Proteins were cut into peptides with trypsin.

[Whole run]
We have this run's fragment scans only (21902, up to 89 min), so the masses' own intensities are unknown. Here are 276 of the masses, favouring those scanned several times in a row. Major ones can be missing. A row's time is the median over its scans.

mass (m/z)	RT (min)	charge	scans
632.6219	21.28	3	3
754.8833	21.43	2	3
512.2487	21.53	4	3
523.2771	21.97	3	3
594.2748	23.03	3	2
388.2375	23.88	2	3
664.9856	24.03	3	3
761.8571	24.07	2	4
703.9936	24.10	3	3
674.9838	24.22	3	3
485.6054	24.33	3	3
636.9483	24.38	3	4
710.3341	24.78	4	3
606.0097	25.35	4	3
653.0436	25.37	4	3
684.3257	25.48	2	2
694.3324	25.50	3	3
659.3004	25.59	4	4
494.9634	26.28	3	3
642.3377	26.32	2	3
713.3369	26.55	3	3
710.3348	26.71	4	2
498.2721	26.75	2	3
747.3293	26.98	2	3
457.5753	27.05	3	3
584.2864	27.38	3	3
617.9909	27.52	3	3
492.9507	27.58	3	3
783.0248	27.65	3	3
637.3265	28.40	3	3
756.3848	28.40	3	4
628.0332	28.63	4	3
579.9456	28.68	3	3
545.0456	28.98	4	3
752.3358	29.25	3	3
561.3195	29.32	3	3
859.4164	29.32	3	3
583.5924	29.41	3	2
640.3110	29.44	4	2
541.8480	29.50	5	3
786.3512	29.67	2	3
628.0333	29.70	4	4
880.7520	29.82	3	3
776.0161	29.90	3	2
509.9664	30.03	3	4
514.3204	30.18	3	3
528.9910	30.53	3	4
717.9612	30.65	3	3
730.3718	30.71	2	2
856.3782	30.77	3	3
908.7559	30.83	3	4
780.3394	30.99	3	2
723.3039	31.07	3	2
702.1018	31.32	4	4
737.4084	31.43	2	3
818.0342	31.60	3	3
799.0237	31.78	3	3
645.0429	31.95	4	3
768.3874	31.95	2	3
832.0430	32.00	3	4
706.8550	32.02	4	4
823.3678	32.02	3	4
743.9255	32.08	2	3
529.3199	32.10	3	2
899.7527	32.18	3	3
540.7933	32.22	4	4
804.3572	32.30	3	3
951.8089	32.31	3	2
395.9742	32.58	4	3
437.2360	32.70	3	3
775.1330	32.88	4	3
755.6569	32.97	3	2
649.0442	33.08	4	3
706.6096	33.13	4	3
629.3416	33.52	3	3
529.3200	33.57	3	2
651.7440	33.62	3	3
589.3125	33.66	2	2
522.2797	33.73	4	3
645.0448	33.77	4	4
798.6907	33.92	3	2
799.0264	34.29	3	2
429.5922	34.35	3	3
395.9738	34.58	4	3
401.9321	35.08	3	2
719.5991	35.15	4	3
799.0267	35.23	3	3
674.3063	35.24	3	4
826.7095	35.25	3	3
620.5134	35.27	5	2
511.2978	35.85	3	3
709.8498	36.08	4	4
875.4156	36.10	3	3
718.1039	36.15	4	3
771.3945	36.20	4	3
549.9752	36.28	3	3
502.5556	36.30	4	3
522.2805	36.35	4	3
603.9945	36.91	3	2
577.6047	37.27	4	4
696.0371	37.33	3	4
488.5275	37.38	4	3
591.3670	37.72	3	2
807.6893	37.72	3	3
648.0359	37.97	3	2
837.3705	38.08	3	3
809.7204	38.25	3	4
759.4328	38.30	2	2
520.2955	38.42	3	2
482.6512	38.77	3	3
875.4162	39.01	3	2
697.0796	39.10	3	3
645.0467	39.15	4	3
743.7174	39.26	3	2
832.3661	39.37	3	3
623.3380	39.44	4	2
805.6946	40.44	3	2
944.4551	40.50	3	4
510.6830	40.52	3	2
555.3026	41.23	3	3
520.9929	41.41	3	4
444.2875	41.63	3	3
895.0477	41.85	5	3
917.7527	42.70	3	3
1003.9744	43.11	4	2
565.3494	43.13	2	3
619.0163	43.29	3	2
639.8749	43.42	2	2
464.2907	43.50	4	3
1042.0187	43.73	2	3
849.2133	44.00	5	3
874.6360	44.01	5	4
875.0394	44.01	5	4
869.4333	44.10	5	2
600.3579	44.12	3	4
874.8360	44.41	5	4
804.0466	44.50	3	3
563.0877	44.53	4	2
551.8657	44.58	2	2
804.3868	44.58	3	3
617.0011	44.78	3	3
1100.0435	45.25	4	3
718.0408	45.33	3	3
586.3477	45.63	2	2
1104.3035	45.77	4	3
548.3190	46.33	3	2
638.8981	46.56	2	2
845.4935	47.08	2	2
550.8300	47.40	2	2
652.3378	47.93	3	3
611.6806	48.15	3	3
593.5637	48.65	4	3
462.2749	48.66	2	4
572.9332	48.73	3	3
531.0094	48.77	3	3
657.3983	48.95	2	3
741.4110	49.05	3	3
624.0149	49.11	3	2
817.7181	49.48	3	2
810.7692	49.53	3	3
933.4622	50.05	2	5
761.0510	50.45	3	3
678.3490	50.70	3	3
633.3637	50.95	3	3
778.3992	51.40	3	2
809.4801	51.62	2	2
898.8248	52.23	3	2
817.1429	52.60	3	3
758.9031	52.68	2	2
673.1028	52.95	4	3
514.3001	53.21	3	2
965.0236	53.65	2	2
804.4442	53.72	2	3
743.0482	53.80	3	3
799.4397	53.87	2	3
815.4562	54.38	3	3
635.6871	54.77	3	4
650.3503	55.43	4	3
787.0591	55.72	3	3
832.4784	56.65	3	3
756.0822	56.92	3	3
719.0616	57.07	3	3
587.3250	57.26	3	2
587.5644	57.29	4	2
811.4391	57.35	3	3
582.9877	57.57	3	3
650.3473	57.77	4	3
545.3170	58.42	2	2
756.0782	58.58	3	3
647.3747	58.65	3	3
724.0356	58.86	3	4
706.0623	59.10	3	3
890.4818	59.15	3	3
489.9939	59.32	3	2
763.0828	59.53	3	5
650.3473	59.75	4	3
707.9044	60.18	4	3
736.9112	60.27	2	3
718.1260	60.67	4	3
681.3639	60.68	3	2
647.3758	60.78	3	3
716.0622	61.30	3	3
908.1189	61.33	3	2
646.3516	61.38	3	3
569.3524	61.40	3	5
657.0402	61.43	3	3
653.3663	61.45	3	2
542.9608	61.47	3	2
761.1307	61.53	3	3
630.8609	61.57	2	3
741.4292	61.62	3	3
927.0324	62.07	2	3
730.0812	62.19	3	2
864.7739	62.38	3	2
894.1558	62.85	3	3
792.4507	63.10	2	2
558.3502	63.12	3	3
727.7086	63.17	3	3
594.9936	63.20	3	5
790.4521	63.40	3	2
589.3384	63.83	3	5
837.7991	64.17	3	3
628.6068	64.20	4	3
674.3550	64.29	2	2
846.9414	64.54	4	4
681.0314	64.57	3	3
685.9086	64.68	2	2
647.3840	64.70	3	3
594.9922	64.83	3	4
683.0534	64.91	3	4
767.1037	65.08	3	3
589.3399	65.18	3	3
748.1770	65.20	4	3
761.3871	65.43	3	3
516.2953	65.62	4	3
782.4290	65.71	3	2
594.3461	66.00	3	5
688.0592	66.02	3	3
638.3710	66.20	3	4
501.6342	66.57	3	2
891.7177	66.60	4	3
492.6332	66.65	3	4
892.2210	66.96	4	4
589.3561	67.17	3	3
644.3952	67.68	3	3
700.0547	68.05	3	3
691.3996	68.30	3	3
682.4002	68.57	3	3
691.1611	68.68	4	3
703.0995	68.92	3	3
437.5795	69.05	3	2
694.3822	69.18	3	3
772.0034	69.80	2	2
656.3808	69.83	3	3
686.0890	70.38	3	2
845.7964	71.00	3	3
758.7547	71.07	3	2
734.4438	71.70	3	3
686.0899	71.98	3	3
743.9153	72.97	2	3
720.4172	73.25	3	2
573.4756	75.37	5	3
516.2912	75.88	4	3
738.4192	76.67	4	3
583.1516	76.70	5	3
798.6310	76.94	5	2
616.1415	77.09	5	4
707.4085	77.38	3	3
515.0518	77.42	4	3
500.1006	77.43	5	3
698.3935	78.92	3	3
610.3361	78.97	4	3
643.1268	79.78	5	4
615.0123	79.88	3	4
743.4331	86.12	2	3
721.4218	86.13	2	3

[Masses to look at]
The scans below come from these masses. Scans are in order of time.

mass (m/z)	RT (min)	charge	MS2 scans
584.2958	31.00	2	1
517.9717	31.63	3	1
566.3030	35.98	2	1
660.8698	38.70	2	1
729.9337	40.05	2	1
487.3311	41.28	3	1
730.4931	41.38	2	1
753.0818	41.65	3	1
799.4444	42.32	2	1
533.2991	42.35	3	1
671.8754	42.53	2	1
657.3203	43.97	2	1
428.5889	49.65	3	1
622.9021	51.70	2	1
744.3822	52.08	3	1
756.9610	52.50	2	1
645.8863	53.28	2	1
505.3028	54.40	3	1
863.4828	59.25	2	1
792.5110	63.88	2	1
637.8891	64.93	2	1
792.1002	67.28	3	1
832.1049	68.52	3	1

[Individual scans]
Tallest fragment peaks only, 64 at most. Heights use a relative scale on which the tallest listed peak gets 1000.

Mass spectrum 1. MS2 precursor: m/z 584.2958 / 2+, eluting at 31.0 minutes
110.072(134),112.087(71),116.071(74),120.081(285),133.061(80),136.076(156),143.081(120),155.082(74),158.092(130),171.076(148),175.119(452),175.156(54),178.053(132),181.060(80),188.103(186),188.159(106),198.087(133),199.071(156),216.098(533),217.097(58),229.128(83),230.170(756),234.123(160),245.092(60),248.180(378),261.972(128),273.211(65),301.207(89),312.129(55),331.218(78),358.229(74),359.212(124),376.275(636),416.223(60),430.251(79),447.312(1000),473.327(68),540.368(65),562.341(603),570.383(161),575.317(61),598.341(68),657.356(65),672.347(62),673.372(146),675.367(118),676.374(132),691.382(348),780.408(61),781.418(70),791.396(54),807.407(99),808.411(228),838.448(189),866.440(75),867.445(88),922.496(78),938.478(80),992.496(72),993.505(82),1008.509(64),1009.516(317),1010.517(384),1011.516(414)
Assigned peaks: 376.275 (y_1) | 447.312 (y_2) | 562.341 (y_3) | 691.382 (y_4) | 838.448 (y_5) | 216.098 (b_2) | 673.372 (y_4-H2O) | 198.087 (b_2-H2O) | 199.071 (b_2-NH3) | 312.129 (b_3-H2O) | 188.103 (a_2) | 120.081 (Imm-F) | 230.170 (cleaved tag)
Suggested sequence: NTNFEDAK(tmt)
Confidence in the match: 99%

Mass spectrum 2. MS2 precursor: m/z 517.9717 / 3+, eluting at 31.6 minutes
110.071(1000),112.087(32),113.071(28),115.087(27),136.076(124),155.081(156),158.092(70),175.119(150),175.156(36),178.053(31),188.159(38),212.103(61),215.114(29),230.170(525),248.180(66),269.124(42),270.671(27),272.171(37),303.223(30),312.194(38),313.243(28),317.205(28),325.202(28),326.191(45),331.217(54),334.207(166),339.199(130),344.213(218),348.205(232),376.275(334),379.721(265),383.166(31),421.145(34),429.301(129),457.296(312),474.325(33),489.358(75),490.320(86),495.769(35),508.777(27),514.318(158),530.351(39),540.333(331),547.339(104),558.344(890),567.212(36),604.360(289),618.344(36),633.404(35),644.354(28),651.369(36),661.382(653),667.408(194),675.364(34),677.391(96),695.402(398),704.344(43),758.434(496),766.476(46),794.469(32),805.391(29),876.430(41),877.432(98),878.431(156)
Assigned peaks: 376.275 (y_1) | 490.320 (y_2) | 547.339 (y_3) | 604.360 (y_4) | 661.382 (y_5) | 758.434 (y_6) | 379.721 (y_6^2) | 344.213 (b_1) | 457.296 (b_2) | 558.344 (b_3) | 695.402 (b_4) | 348.205 (b_4^2) | 794.469 (b_5) | 644.354 (y_5-NH3) | 540.333 (b_3-H2O) | 677.391 (b_4-H2O) | 339.199 (b_4-H2O^2) | 429.301 (a_2) | 530.351 (a_3) | 667.408 (a_4) | 766.476 (a_5) | 155.081 (internal-PG) | 212.103 (internal-PGG) | 269.124 (internal-PGGG) | 383.166 (internal-PGGGN) | 110.071 (Imm-H) | 230.170 (cleaved tag)
Suggested sequence: (tmt)-NITHVPGGGNK(tmt)
Confidence in the match: 99%

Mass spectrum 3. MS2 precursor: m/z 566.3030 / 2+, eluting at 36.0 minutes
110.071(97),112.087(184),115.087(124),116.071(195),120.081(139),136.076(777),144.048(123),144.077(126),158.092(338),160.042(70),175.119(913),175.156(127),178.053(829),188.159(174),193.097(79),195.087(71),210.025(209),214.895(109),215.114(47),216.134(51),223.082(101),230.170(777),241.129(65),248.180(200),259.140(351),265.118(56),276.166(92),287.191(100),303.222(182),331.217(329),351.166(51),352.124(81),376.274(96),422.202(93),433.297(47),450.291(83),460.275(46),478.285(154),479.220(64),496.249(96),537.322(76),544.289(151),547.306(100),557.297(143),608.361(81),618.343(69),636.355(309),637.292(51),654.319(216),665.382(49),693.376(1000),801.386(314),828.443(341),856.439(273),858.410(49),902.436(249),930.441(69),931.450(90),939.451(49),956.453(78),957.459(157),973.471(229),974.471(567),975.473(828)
Assigned peaks: 175.119 (y_1) | 276.166 (y_2) | 496.249 (y_4) | 654.319 (y_6) | 801.386 (y_7) | 331.217 (b_1) | 478.285 (b_2) | 636.355 (b_4) | 693.376 (b_5) | 856.439 (b_6) | 158.092 (y_1-NH3) | 259.140 (y_2-NH3) | 422.202 (y_3-NH3) | 479.220 (y_4-NH3) | 637.292 (y_6-NH3) | 460.275 (b_2-H2O) | 547.306 (b_3-H2O) | 618.343 (b_4-H2O) | 303.222 (a_1) | 450.291 (a_2) | 537.322 (a_3) | 608.361 (a_4) | 665.382 (a_5) | 828.443 (a_6) | 557.297 (precursor-H2O^2) | 265.118 (internal-YT) | 112.087 (Imm-R-NH3) | 120.081 (Imm-F) | 136.076 (Imm-Y) | 230.170 (cleaved tag)
Suggested sequence: (tmt)-TFSAGYTR
Confidence in the match: 99%

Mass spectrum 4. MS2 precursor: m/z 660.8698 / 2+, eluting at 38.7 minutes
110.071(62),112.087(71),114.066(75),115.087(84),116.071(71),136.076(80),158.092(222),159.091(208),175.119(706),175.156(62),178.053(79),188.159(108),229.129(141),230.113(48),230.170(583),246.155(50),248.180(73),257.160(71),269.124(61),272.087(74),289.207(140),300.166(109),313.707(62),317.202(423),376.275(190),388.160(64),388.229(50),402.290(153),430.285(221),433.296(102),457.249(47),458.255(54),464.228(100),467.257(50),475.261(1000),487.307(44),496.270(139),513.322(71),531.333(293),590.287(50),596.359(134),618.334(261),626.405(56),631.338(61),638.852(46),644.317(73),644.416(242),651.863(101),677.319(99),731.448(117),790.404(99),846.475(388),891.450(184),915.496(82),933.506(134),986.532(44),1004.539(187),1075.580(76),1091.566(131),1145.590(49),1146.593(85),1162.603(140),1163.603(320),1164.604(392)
Assigned peaks: 175.119 (y_1) | 246.155 (y_2) | 388.229 (y_4) | 475.261 (y_5) | 590.287 (y_6) | 677.319 (y_7) | 790.404 (y_8) | 891.450 (y_9) | 317.202 (b_1) | 430.285 (b_2) | 531.333 (b_3) | 644.416 (b_4) | 731.448 (b_5) | 846.475 (b_6) | 933.506 (b_7) | 1004.539 (b_8) | 1075.580 (b_9) | 158.092 (y_1-NH3) | 229.129 (y_2-NH3) | 300.166 (y_3-NH3) | 457.249 (y_5-H2O) | 513.322 (b_3-H2O) | 626.405 (b_4-H2O) | 915.496 (b_7-H2O) | 986.532 (b_8-H2O) | 289.207 (a_1) | 402.290 (a_2) | 651.863 (precursor-H2O^2) | 230.113 (internal-SAA) | 112.087 (Imm-R-NH3) | 230.170 (cleaved tag)
Suggested sequence: (tmt)-SITLSDSAAAR
Confidence in the match: 99%

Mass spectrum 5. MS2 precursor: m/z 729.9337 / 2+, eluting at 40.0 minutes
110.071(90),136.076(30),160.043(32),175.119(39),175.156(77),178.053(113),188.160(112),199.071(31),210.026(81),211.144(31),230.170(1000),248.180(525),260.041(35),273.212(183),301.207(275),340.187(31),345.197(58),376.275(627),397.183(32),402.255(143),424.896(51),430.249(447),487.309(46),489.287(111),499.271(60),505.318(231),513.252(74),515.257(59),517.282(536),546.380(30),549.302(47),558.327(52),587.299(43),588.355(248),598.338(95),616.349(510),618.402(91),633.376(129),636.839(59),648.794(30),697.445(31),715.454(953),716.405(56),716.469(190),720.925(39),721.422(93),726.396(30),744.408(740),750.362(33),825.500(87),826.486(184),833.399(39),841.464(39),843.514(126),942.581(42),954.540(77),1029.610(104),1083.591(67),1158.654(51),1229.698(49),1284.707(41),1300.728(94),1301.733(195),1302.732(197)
Assigned peaks: 376.275 (y_1) | 505.318 (y_2) | 618.402 (y_3) | 715.454 (y_4) | 843.514 (y_5) | 942.581 (y_6) | 1029.610 (y_7) | 1158.654 (y_8) | 301.207 (b_1) | 430.249 (b_2) | 517.282 (b_3) | 616.349 (b_4) | 744.408 (b_5) | 841.464 (b_6) | 954.540 (b_7) | 1083.591 (b_8) | 487.309 (y_2-H2O) | 697.445 (y_4-H2O) | 825.500 (y_5-H2O) | 826.486 (y_5-NH3) | 499.271 (b_3-H2O) | 598.338 (b_4-H2O) | 726.396 (b_5-H2O) | 273.212 (a_1) | 402.255 (a_2) | 489.287 (a_3) | 588.355 (a_4) | 720.925 (precursor-H2O^2) | 721.422 (precursor-NH3^2) | 211.144 (internal-PL) | 340.187 (internal-PLE) | 230.170 (cleaved tag)
Suggested sequence: (tmt)-AESVQPLEK(tmt)
Confidence in the match: 99%

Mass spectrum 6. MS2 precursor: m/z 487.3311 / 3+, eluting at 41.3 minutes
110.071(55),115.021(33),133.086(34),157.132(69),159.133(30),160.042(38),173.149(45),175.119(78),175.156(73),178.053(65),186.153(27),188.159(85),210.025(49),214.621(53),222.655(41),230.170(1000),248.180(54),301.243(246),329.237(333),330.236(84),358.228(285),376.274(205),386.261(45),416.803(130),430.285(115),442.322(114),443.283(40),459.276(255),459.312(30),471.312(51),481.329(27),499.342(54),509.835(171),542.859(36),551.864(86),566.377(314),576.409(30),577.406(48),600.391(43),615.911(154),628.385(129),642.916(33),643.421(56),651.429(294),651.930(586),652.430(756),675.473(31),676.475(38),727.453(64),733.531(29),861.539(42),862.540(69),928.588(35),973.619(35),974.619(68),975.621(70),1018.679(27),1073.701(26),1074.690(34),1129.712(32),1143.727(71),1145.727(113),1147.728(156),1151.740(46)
Assigned peaks: 376.274 (y_1) | 733.531 (y_2) | 416.803 (y_3^2) | 481.329 (y_4^2) | 509.835 (y_5^2) | 566.377 (y_6^2) | 329.237 (b_1) | 442.322 (b_2) | 499.342 (b_3) | 628.385 (b_4) | 727.453 (b_5) | 542.859 (b_6^2) | 301.243 (a_1) | 600.391 (a_4) | 230.170 (cleaved tag)
Suggested sequence: (tmt)-VLGEVK(tmt)K(tmt)
Confidence in the match: 99%

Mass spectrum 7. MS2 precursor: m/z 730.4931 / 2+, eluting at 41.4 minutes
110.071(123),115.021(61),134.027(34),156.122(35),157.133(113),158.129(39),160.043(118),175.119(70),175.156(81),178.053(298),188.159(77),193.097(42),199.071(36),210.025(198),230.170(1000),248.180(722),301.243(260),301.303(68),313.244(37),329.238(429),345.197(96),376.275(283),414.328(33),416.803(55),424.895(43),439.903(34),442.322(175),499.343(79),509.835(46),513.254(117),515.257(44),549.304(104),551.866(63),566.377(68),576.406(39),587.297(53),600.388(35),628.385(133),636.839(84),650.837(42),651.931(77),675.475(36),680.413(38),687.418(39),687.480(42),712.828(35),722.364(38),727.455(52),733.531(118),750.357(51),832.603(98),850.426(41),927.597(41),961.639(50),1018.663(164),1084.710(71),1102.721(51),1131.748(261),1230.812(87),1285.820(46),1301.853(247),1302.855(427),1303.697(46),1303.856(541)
Same neutral mass as scan 6, in a different charge state and at about the same time. Shared peaks include that scan's b_2, b_3, b_4, b_5, y_1, y_2, y_5^2 and y_6^2.
Assigned peaks: 376.275 (y_1) | 733.531 (y_2) | 832.603 (y_3) | 961.639 (y_4) | 1018.663 (y_5) | 509.835 (y_5^2) | 1131.748 (y_6) | 566.377 (y_6^2) | 329.238 (b_1) | 442.322 (b_2) | 499.343 (b_3) | 628.385 (b_4) | 727.455 (b_5) | 1084.710 (b_6) | 301.243 (a_1) | 414.328 (a_2) | 600.388 (a_4) | 230.170 (cleaved tag)
Suggested sequence: (tmt)-VLGEVK(tmt)K(tmt)
Confidence in the match: 99%

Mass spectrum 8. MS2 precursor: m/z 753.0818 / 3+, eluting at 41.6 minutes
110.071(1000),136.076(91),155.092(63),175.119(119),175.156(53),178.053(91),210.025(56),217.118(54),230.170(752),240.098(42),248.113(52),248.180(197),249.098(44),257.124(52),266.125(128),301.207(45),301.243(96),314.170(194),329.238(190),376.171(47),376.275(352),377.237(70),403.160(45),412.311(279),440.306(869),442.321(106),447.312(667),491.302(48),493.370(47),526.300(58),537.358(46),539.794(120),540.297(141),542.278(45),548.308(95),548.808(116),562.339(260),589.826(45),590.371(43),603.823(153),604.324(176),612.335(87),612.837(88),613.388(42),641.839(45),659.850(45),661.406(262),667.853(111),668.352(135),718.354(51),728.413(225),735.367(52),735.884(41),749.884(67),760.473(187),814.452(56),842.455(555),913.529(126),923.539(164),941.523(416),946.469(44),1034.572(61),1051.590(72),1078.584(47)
Assigned peaks: 376.275 (y_1) | 447.312 (y_2) | 562.339 (y_3) | 661.406 (y_4) | 760.473 (y_5) | 923.539 (y_6) | 1051.590 (y_7) | 526.300 (y_7^2) | 329.238 (b_1) | 442.321 (b_2) | 613.388 (b_4) | 728.413 (b_5) | 842.455 (b_6) | 941.523 (b_7) | 1078.584 (b_8) | 539.794 (b_8^2) | 603.823 (b_9^2) | 667.853 (b_10^2) | 1034.572 (y_7-NH3) | 301.243 (a_1) | 913.529 (a_7) | 257.124 (internal-QQ) | 266.125 (internal-HQ) | 314.170 (internal-VVD) | 110.071 (Imm-H) | 136.076 (Imm-Y) | 230.170 (cleaved tag) | 540.297 (b_8^2 M+1) | 604.324 (b_9^2 M+1) | 668.352 (b_10^2 M+1)
Suggested sequence: (tmt)-VINGDNVHQQYVVDAK(tmt)
Confidence in the match: 99%

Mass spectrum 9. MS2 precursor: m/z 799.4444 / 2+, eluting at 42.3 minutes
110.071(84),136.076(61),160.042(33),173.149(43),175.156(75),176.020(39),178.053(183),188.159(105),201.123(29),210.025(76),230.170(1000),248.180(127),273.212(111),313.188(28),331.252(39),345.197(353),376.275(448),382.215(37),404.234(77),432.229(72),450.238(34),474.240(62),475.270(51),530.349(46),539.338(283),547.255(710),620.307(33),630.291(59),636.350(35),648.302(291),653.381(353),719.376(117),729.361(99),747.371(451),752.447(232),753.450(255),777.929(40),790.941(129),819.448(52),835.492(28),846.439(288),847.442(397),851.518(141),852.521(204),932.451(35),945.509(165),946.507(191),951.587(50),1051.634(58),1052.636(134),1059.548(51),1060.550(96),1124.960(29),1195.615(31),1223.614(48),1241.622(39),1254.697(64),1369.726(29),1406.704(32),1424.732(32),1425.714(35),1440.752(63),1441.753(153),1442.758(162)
Assigned peaks: 376.275 (y_1) | 539.338 (y_2) | 653.381 (y_3) | 752.447 (y_4) | 851.518 (y_5) | 1051.634 (y_7) | 345.197 (b_1) | 432.229 (b_2) | 547.255 (b_3) | 648.302 (b_4) | 747.371 (b_5) | 846.439 (b_6) | 945.509 (b_7) | 1059.548 (b_8) | 636.350 (y_3-NH3) | 630.291 (b_4-H2O) | 729.361 (b_5-H2O) | 404.234 (a_2) | 620.307 (a_4) | 719.376 (a_5) | 201.123 (internal-TV) | 313.188 (internal-VVN) | 136.076 (Imm-Y) | 230.170 (cleaved tag) | 946.507 (b_7 M+1)
Suggested sequence: (tmt)-DSDTVVVNYK(tmt)
Confidence in the match: 99%

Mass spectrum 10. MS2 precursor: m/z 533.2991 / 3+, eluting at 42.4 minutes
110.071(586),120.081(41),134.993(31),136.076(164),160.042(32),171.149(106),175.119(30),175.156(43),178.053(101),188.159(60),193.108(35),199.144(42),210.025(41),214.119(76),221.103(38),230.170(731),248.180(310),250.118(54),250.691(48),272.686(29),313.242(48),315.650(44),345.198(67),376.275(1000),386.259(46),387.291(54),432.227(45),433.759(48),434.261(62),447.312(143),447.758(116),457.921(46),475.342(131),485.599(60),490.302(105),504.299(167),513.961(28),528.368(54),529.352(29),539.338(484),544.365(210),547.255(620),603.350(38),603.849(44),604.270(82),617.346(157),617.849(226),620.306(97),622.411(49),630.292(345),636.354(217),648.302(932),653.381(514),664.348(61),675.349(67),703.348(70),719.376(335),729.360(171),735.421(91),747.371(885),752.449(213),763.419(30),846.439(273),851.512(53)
The same neutral mass as scan 9, in a different charge state and at about the same time. The peaks in common include that scan's b_4, b_5, b_6, y_1, y_2, y_3, y_4 and y_5.
Assigned peaks: 376.275 (y_1) | 539.338 (y_2) | 653.381 (y_3) | 752.449 (y_4) | 851.512 (y_5) | 345.198 (b_1) | 432.227 (b_2) | 547.255 (b_3) | 648.302 (b_4) | 747.371 (b_5) | 846.439 (b_6) | 636.354 (y_3-NH3) | 735.421 (y_4-NH3) | 630.292 (b_4-H2O) | 729.360 (b_5-H2O) | 620.306 (a_4) | 719.376 (a_5) | 171.149 (internal-VV-CO) | 199.144 (internal-VV) | 214.119 (internal-VN) | 136.076 (Imm-Y) | 230.170 (cleaved tag)
Suggested sequence: (tmt)-DSDTVVVNYK(tmt)
Confidence in the match: 99%

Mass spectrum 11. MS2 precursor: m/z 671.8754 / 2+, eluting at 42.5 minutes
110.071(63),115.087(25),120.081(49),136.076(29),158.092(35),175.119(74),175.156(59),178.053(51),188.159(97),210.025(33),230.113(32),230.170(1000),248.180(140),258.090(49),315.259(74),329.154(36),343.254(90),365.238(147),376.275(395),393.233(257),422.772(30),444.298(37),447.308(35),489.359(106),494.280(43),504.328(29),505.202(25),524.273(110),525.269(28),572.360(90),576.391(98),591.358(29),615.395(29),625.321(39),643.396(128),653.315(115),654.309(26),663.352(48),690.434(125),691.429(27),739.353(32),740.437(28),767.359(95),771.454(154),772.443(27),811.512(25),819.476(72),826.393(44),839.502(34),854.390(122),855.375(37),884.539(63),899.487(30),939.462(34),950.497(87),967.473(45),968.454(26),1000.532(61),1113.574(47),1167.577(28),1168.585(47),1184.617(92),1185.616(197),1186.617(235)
Assigned peaks: 376.275 (y_1) | 489.359 (y_2) | 576.391 (y_3) | 690.434 (y_4) | 819.476 (y_5) | 393.233 (b_1) | 524.273 (b_2) | 653.315 (b_3) | 767.359 (b_4) | 854.390 (b_5) | 967.473 (b_6) | 365.238 (a_1) | 625.321 (a_3) | 826.393 (a_5) | 136.076 (Imm-Y) | 230.170 (cleaved tag)
Suggested sequence: (tmt)-YMENSLK(tmt)
Confidence in the match: 98%

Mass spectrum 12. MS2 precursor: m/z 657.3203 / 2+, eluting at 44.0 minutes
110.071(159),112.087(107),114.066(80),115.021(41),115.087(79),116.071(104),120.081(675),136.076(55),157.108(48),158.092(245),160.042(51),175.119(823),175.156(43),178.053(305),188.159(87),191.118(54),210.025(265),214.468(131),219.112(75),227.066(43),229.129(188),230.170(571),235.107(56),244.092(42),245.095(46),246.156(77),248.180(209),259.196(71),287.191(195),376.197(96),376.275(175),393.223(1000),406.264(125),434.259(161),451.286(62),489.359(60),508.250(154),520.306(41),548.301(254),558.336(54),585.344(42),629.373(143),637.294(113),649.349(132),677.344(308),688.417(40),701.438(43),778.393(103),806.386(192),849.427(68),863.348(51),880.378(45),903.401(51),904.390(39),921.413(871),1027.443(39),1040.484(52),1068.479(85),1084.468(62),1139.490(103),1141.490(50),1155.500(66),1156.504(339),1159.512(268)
Assigned peaks: 175.119 (y_1) | 246.156 (y_2) | 393.223 (y_3) | 508.250 (y_4) | 637.294 (y_5) | 880.378 (y_7) | 1027.443 (y_8) | 287.191 (b_1) | 434.259 (b_2) | 548.301 (b_3) | 677.344 (b_4) | 806.386 (b_5) | 921.413 (b_6) | 1068.479 (b_7) | 157.108 (y_1-H2O) | 158.092 (y_1-NH3) | 229.129 (y_2-NH3) | 376.197 (y_3-NH3) | 863.348 (y_7-NH3) | 903.401 (b_6-H2O) | 904.390 (b_6-NH3) | 259.196 (a_1) | 406.264 (a_2) | 520.306 (a_3) | 649.349 (a_4) | 778.393 (a_5) | 1040.484 (a_7) | 191.118 (internal-FA-CO) | 219.112 (internal-FA) | 244.092 (internal-NE) | 112.087 (Imm-R-NH3) | 120.081 (Imm-F) | 230.170 (cleaved tag)
Suggested sequence: (tmt)-GFNEEDFAR
Confidence in the match: 99%

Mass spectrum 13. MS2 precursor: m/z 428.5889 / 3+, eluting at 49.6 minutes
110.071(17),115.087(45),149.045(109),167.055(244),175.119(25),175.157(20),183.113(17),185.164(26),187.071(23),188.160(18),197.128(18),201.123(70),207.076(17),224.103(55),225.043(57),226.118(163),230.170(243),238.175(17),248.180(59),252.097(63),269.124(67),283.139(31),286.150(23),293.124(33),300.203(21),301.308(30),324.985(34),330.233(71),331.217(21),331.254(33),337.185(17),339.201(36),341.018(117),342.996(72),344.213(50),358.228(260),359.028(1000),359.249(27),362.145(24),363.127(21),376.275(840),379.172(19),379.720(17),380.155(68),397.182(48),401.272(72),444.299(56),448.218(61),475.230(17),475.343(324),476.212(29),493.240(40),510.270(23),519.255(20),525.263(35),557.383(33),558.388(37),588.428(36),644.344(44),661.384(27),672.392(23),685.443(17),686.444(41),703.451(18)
Assigned peaks: 376.275 (y_1) | 475.343 (y_2) | 238.175 (y_2^2) | 588.428 (y_3) | 703.451 (y_4) | 269.124 (b_3) | 397.182 (b_4) | 510.270 (b_5) | 359.249 (y_1-NH3) | 685.443 (y_4-H2O) | 252.097 (b_3-NH3) | 379.172 (b_4-H2O) | 380.155 (b_4-NH3) | 493.240 (b_5-NH3) | 283.139 (internal-GPQ) | 339.201 (internal-PQL) | 525.263 (internal-PQLAD) | 230.170 (cleaved tag)
Suggested sequence: NGPQLADLVK(tmt)
Confidence in the match: 99%

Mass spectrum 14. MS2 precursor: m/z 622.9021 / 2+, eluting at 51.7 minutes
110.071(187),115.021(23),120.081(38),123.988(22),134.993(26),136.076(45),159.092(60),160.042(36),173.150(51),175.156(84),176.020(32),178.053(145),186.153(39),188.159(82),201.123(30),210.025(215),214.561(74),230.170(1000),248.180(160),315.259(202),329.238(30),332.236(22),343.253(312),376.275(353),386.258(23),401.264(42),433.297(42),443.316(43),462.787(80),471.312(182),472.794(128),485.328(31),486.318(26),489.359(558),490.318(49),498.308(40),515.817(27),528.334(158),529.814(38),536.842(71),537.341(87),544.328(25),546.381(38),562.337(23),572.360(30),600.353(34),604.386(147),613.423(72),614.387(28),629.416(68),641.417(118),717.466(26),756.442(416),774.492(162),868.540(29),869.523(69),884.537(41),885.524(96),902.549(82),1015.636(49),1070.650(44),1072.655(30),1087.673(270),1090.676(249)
Assigned peaks: 376.275 (y_1) | 489.359 (y_2) | 604.386 (y_3) | 717.466 (y_4) | 774.492 (y_5) | 902.549 (y_6) | 343.253 (b_1) | 471.312 (b_2) | 528.334 (b_3) | 641.417 (b_4) | 756.442 (b_5) | 869.523 (b_6) | 884.537 (y_6-H2O) | 885.524 (y_6-NH3) | 315.259 (a_1) | 443.316 (a_2) | 613.423 (a_4) | 614.387 (precursor-NH3^2) | 230.170 (cleaved tag)
Suggested sequence: (tmt)-LQGIDLK(tmt)
Confidence in the match: 99%

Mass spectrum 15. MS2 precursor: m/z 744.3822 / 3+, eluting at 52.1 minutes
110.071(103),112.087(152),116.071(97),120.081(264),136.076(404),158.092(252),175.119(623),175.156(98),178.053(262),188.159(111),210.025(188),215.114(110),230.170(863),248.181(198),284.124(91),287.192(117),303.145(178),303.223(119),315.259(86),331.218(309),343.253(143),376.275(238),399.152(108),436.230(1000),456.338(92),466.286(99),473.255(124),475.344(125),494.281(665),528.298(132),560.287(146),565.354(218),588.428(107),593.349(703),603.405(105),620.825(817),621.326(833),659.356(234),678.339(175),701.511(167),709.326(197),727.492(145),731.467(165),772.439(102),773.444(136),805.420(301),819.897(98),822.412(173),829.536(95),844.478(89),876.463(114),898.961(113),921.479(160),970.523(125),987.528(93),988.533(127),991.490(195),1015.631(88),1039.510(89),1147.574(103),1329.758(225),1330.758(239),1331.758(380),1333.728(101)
Assigned peaks: 175.119 (y_1) | 436.230 (y_4) | 709.326 (y_7) | 822.412 (y_8) | 921.479 (y_9) | 620.825 (y_11^2) | 678.339 (y_12^2) | 819.897 (y_15^2) | 331.218 (b_1) | 494.281 (b_2) | 593.349 (b_3) | 876.463 (b_6) | 991.490 (b_7) | 158.092 (y_1-NH3) | 215.114 (y_2-NH3) | 303.223 (a_1) | 466.286 (a_2) | 565.354 (a_3) | 284.124 (internal-PAD) | 399.152 (internal-PADD) | 112.087 (Imm-R-NH3) | 120.081 (Imm-F) | 136.076 (Imm-Y) | 230.170 (cleaved tag) | 621.326 (y_11^2 M+1)
Suggested sequence: (tmt)-TYVPADDYRVLGTDGFGR
Confidence in the match: 99%

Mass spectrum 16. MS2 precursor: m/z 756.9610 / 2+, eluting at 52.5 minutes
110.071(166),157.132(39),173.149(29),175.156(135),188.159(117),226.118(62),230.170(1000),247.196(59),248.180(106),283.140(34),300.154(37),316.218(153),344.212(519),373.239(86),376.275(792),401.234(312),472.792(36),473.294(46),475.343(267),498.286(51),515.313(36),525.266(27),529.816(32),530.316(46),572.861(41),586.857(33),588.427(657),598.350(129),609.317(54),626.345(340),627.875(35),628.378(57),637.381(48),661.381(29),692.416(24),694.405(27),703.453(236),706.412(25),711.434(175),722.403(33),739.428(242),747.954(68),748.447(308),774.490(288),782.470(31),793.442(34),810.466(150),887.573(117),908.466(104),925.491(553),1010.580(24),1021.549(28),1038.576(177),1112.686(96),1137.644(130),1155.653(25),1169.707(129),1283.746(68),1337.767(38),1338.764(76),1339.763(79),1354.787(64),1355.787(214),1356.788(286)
Relative to scan 13, the neutral mass is about 229.16 Da heavier. Recurring here: that scan's y_1, y_2, y_3 and y_4. Moved by the same mass: scan 13's b_3 to 498.286, b_4 to 626.345, b_5 to 739.428.
Assigned peaks: 376.275 (y_1) | 475.343 (y_2) | 588.427 (y_3) | 703.453 (y_4) | 774.490 (y_5) | 887.573 (y_6) | 1112.686 (y_8) | 1169.707 (y_9) | 344.212 (b_1) | 401.234 (b_2) | 498.286 (b_3) | 626.345 (b_4) | 739.428 (b_5) | 810.466 (b_6) | 925.491 (b_7) | 1038.576 (b_8) | 1137.644 (b_9) | 609.317 (b_4-NH3) | 722.403 (b_5-NH3) | 793.442 (b_6-NH3) | 908.466 (b_7-NH3) | 1021.549 (b_8-NH3) | 316.218 (a_1) | 373.239 (a_2) | 598.350 (a_4) | 711.434 (a_5) | 782.470 (a_6) | 1010.580 (a_8) | 747.954 (precursor-H2O^2) | 748.447 (precursor-NH3^2) | 226.118 (internal-PQ) | 283.140 (internal-GPQ) | 300.154 (internal-LAD) | 525.266 (internal-PQLAD) | 230.170 (cleaved tag)
Suggested sequence: (tmt)-NGPQLADLVK(tmt)
Confidence in the match: 99%

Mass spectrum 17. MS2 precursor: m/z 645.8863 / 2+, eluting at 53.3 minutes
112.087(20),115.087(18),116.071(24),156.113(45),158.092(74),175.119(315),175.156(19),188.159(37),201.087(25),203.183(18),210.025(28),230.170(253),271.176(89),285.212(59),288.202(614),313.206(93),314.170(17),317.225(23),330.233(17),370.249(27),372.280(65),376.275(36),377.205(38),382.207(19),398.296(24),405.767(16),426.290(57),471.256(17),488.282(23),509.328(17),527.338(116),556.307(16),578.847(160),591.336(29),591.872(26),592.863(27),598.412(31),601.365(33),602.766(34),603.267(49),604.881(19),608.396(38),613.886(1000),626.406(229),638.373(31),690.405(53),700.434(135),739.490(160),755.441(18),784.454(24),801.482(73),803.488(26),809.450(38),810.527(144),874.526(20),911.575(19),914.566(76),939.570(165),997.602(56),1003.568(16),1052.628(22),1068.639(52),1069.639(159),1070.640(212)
Assigned peaks: 175.119 (y_1) | 288.202 (y_2) | 488.282 (y_4) | 601.365 (y_5) | 700.434 (y_6) | 801.482 (y_7) | 914.566 (y_8) | 377.205 (b_1) | 591.336 (b_3) | 690.405 (b_4) | 803.488 (b_5) | 874.526 (b_6) | 1003.568 (b_7) | 158.092 (y_1-NH3) | 271.176 (y_2-NH3) | 471.256 (y_4-NH3) | 784.454 (y_7-NH3) | 426.290 (b_2-CH4SO) | 527.338 (b_3-CH4SO) | 626.406 (b_4-CH4SO) | 739.490 (b_5-CH4SO) | 810.527 (b_6-CH4SO) | 939.570 (b_7-CH4SO) | 613.886 (precursor-CH4SO^2) | 314.170 (internal-IAE) | 112.087 (Imm-R-NH3) | 230.170 (cleaved tag)
Suggested sequence: (tmt)-M(ox)LTVIAEIR
Confidence in the match: 99%

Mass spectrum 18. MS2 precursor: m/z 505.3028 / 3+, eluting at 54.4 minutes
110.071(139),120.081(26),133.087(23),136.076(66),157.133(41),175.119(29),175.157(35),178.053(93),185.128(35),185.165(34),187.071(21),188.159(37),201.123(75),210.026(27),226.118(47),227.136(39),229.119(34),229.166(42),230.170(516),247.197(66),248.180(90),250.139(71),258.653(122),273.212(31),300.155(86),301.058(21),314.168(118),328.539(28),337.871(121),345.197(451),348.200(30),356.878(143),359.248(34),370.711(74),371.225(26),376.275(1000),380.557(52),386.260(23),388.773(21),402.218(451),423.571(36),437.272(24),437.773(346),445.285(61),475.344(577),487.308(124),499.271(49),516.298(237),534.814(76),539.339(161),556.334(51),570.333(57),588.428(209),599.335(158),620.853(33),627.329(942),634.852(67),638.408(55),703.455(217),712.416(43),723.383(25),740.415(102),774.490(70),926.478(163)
Relative to scan 16, the neutral mass is about 0.98 Da heavier. Shared peaks include scan 16's y_1, y_2, y_3, y_4 and y_5. Shifted by that mass: scan 16's b_1 to 345.197, b_2 to 402.218, b_3 to 499.271, b_4 to 627.329, b_5 to 740.415.
Assigned peaks: 376.275 (y_1) | 475.344 (y_2) | 588.428 (y_3) | 703.455 (y_4) | 774.490 (y_5) | 345.197 (b_1) | 402.218 (b_2) | 499.271 (b_3) | 627.329 (b_4) | 740.415 (b_5) | 926.478 (b_7) | 359.248 (y_1-NH3) | 723.383 (b_5-NH3) | 599.335 (a_4) | 712.416 (a_5) | 157.133 (internal-LA-CO) | 185.128 (internal-LA) | 187.071 (internal-AD) | 201.123 (internal-DL-CO) | 226.118 (internal-PQ) | 229.119 (internal-DL) | 300.155 (internal-LAD) | 230.170 (cleaved tag)
Suggested sequence: (tmt)-N(deam)GPQLADLVK(tmt)
Confidence in the match: 99%

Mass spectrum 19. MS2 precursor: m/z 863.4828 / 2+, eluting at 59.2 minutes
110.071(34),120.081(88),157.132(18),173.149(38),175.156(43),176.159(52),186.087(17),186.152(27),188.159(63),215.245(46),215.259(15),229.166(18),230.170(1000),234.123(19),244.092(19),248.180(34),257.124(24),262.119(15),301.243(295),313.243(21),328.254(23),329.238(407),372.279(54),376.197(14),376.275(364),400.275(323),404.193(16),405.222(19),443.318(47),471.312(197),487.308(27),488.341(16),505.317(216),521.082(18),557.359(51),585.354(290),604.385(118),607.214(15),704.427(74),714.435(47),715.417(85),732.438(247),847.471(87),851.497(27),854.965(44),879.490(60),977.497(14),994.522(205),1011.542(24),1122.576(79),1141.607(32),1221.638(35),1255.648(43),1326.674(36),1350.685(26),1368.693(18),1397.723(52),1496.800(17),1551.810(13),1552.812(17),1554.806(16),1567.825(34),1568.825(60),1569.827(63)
Assigned peaks: 376.275 (y_1) | 505.317 (y_2) | 604.385 (y_3) | 847.471 (y_5) | 1141.607 (y_7) | 1255.648 (y_8) | 1326.674 (y_9) | 1397.723 (y_10) | 329.238 (b_1) | 400.275 (b_2) | 471.312 (b_3) | 585.354 (b_4) | 879.490 (b_6) | 994.522 (b_7) | 1122.576 (b_8) | 1221.638 (b_9) | 1350.685 (b_10) | 487.308 (y_2-H2O) | 714.435 (y_4-H2O) | 715.417 (y_4-NH3) | 977.497 (b_7-NH3) | 301.243 (a_1) | 372.279 (a_2) | 443.318 (a_3) | 557.359 (a_4) | 851.497 (a_6) | 854.965 (precursor-NH3^2) | 186.087 (internal-AN) | 234.123 (internal-NF-CO) | 244.092 (internal-DQ) | 257.124 (internal-AAN) | 262.119 (internal-NF) | 404.193 (internal-AANF) | 120.081 (Imm-F) | 230.170 (cleaved tag)
Suggested sequence: (tmt)-VAANFFDQVEK(tmt)
Confidence in the match: 99%

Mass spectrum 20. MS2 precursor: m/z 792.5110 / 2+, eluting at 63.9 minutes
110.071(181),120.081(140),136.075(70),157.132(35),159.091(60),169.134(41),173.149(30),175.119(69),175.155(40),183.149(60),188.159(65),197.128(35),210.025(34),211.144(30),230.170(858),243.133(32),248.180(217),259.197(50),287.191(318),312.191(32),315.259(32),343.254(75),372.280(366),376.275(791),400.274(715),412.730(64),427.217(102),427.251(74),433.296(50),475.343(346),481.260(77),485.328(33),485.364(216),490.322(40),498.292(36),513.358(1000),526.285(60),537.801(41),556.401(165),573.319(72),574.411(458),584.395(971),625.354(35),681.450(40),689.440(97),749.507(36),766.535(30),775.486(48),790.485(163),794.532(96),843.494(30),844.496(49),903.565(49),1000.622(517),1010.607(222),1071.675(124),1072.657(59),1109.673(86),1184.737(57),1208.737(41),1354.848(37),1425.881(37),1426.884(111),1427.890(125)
Assigned peaks: 376.275 (y_1) | 475.343 (y_2) | 574.411 (y_3) | 689.440 (y_4) | 790.485 (y_5) | 903.565 (y_6) | 1000.622 (y_7) | 1184.737 (y_9) | 287.191 (b_1) | 400.274 (b_2) | 513.358 (b_3) | 584.395 (b_4) | 681.450 (b_5) | 794.532 (b_6) | 1010.607 (b_8) | 1109.673 (b_9) | 1208.737 (b_10) | 556.401 (y_3-H2O) | 259.197 (a_1) | 372.280 (a_2) | 485.364 (a_3) | 766.535 (a_6) | 183.149 (internal-PI-CO) | 211.144 (internal-PI) | 312.191 (internal-PIT) | 427.217 (internal-PITD) | 526.285 (internal-PITDV) | 625.354 (internal-PITDVV) | 230.170 (cleaved tag)
Suggested sequence: (tmt)-GLLAPITDVVK(tmt)
Confidence in the match: 99%

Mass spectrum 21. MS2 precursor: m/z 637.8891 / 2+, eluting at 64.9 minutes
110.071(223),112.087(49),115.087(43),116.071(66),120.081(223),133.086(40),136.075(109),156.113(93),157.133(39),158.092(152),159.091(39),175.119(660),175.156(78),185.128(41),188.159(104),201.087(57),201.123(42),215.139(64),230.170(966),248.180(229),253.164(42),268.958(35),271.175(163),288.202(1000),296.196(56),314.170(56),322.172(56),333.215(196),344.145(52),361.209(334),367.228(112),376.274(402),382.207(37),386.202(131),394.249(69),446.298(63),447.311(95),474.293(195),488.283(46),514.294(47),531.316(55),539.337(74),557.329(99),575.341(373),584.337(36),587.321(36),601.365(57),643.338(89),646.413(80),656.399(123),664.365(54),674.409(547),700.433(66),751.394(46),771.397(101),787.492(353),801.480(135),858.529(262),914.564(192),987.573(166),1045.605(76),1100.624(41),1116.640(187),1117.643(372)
Against scan 17, this peptide measures about 15.99 Da lighter. The peaks in common include that scan's y_1, y_2, y_4, y_5, y_6, y_7 and y_8. Shifted by that mass: that scan's b_1 to 361.209, b_3 to 575.341, b_4 to 674.409, b_5 to 787.492, b_6 to 858.529.
Assigned peaks: 175.119 (y_1) | 288.202 (y_2) | 488.283 (y_4) | 601.365 (y_5) | 700.433 (y_6) | 801.480 (y_7) | 914.564 (y_8) | 361.209 (b_1) | 474.293 (b_2) | 575.341 (b_3) | 674.409 (b_4) | 787.492 (b_5) | 858.529 (b_6) | 987.573 (b_7) | 158.092 (y_1-NH3) | 271.175 (y_2-NH3) | 584.337 (y_5-NH3) | 557.329 (b_3-H2O) | 656.399 (b_4-H2O) | 333.215 (a_1) | 446.298 (a_2) | 646.413 (a_4) | 157.133 (internal-IA-CO) | 185.128 (internal-IA) | 201.087 (internal-AE) | 201.123 (internal-TV) | 215.139 (internal-LT) | 314.170 (internal-IAE) | 112.087 (Imm-R-NH3) | 230.170 (cleaved tag)
Suggested sequence: (tmt)-MLTVIAEIR
Confidence in the match: 99%

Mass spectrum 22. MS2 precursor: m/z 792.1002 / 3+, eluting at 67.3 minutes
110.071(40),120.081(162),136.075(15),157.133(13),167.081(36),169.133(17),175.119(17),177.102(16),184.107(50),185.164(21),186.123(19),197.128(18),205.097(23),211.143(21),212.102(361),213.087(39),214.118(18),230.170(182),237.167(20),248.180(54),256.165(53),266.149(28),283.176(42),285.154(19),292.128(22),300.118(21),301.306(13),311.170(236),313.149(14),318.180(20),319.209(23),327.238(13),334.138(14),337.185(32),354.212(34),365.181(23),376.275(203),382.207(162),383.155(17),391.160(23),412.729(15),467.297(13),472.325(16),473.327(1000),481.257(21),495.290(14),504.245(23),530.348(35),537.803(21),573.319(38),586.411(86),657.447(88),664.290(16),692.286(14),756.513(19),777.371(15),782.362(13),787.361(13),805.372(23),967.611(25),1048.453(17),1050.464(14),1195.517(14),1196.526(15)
Assigned peaks: -
Suggested sequence: unidentified

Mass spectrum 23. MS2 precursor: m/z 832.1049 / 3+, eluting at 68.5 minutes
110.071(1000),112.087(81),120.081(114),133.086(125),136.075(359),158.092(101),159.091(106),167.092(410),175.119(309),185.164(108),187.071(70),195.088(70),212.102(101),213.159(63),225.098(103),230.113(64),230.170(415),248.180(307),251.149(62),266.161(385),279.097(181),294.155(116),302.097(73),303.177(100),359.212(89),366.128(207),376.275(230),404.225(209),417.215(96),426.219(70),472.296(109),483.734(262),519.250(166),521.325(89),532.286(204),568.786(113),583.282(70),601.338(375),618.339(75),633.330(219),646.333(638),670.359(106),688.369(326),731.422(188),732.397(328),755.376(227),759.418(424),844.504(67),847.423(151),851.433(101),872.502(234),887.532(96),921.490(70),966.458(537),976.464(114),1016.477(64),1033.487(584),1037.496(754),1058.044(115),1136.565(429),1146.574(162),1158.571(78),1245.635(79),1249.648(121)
Assigned peaks: 175.119 (y_1) | 303.177 (y_3) | 404.225 (y_4) | 532.286 (y_5) | 633.330 (y_6) | 732.397 (y_7) | 847.423 (y_8) | 976.464 (y_9) | 1033.487 (y_10) | 1146.574 (y_11) | 1245.635 (y_12) | 359.212 (b_1) | 472.296 (b_2) | 601.338 (b_3) | 688.369 (b_4) | 851.433 (b_5) | 966.458 (b_6) | 1037.496 (b_7) | 1136.565 (b_8) | 1249.648 (b_9) | 158.092 (y_1-NH3) | 670.359 (b_4-H2O) | 185.164 (internal-VL-CO) | 187.071 (internal-DA) | 212.102 (internal-TQ-H2O) | 213.159 (internal-VL) | 230.113 (internal-TQ) | 279.097 (internal-YD) | 302.097 (internal-GED) | 366.128 (internal-SYD) | 112.087 (Imm-R-NH3) | 136.075 (Imm-Y) | 230.170 (cleaved tag)
Suggested sequence: (tmt)-EIESYDAVLVLGEDVTQTGAR
Confidence in the match: 90%

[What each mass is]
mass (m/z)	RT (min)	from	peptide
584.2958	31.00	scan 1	NTNFEDAK(tmt)
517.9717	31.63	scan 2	(tmt)-NITHVPGGGNK(tmt)
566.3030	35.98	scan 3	(tmt)-TFSAGYTR
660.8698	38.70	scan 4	(tmt)-SITLSDSAAAR
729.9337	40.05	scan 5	(tmt)-AESVQPLEK(tmt)
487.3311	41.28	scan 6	(tmt)-VLGEVK(tmt)K(tmt)
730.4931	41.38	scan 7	(tmt)-VLGEVK(tmt)K(tmt)
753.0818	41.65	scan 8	(tmt)-VINGDNVHQQYVVDAK(tmt)
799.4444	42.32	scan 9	(tmt)-DSDTVVVNYK(tmt)
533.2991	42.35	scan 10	(tmt)-DSDTVVVNYK(tmt)
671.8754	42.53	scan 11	(tmt)-YMENSLK(tmt)
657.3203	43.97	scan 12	(tmt)-GFNEEDFAR
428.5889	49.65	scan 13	NGPQLADLVK(tmt)
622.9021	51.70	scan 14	(tmt)-LQGIDLK(tmt)
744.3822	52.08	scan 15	(tmt)-TYVPADDYRVLGTDGFGR
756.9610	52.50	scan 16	(tmt)-NGPQLADLVK(tmt)
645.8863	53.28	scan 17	(tmt)-M(ox)LTVIAEIR
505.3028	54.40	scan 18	(tmt)-N(deam)GPQLADLVK(tmt)
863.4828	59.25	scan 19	(tmt)-VAANFFDQVEK(tmt)
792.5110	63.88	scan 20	(tmt)-GLLAPITDVVK(tmt)
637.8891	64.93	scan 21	(tmt)-MLTVIAEIR
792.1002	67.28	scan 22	unknown
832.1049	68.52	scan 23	(tmt)-EIESYDAVLVLGEDVTQTGAR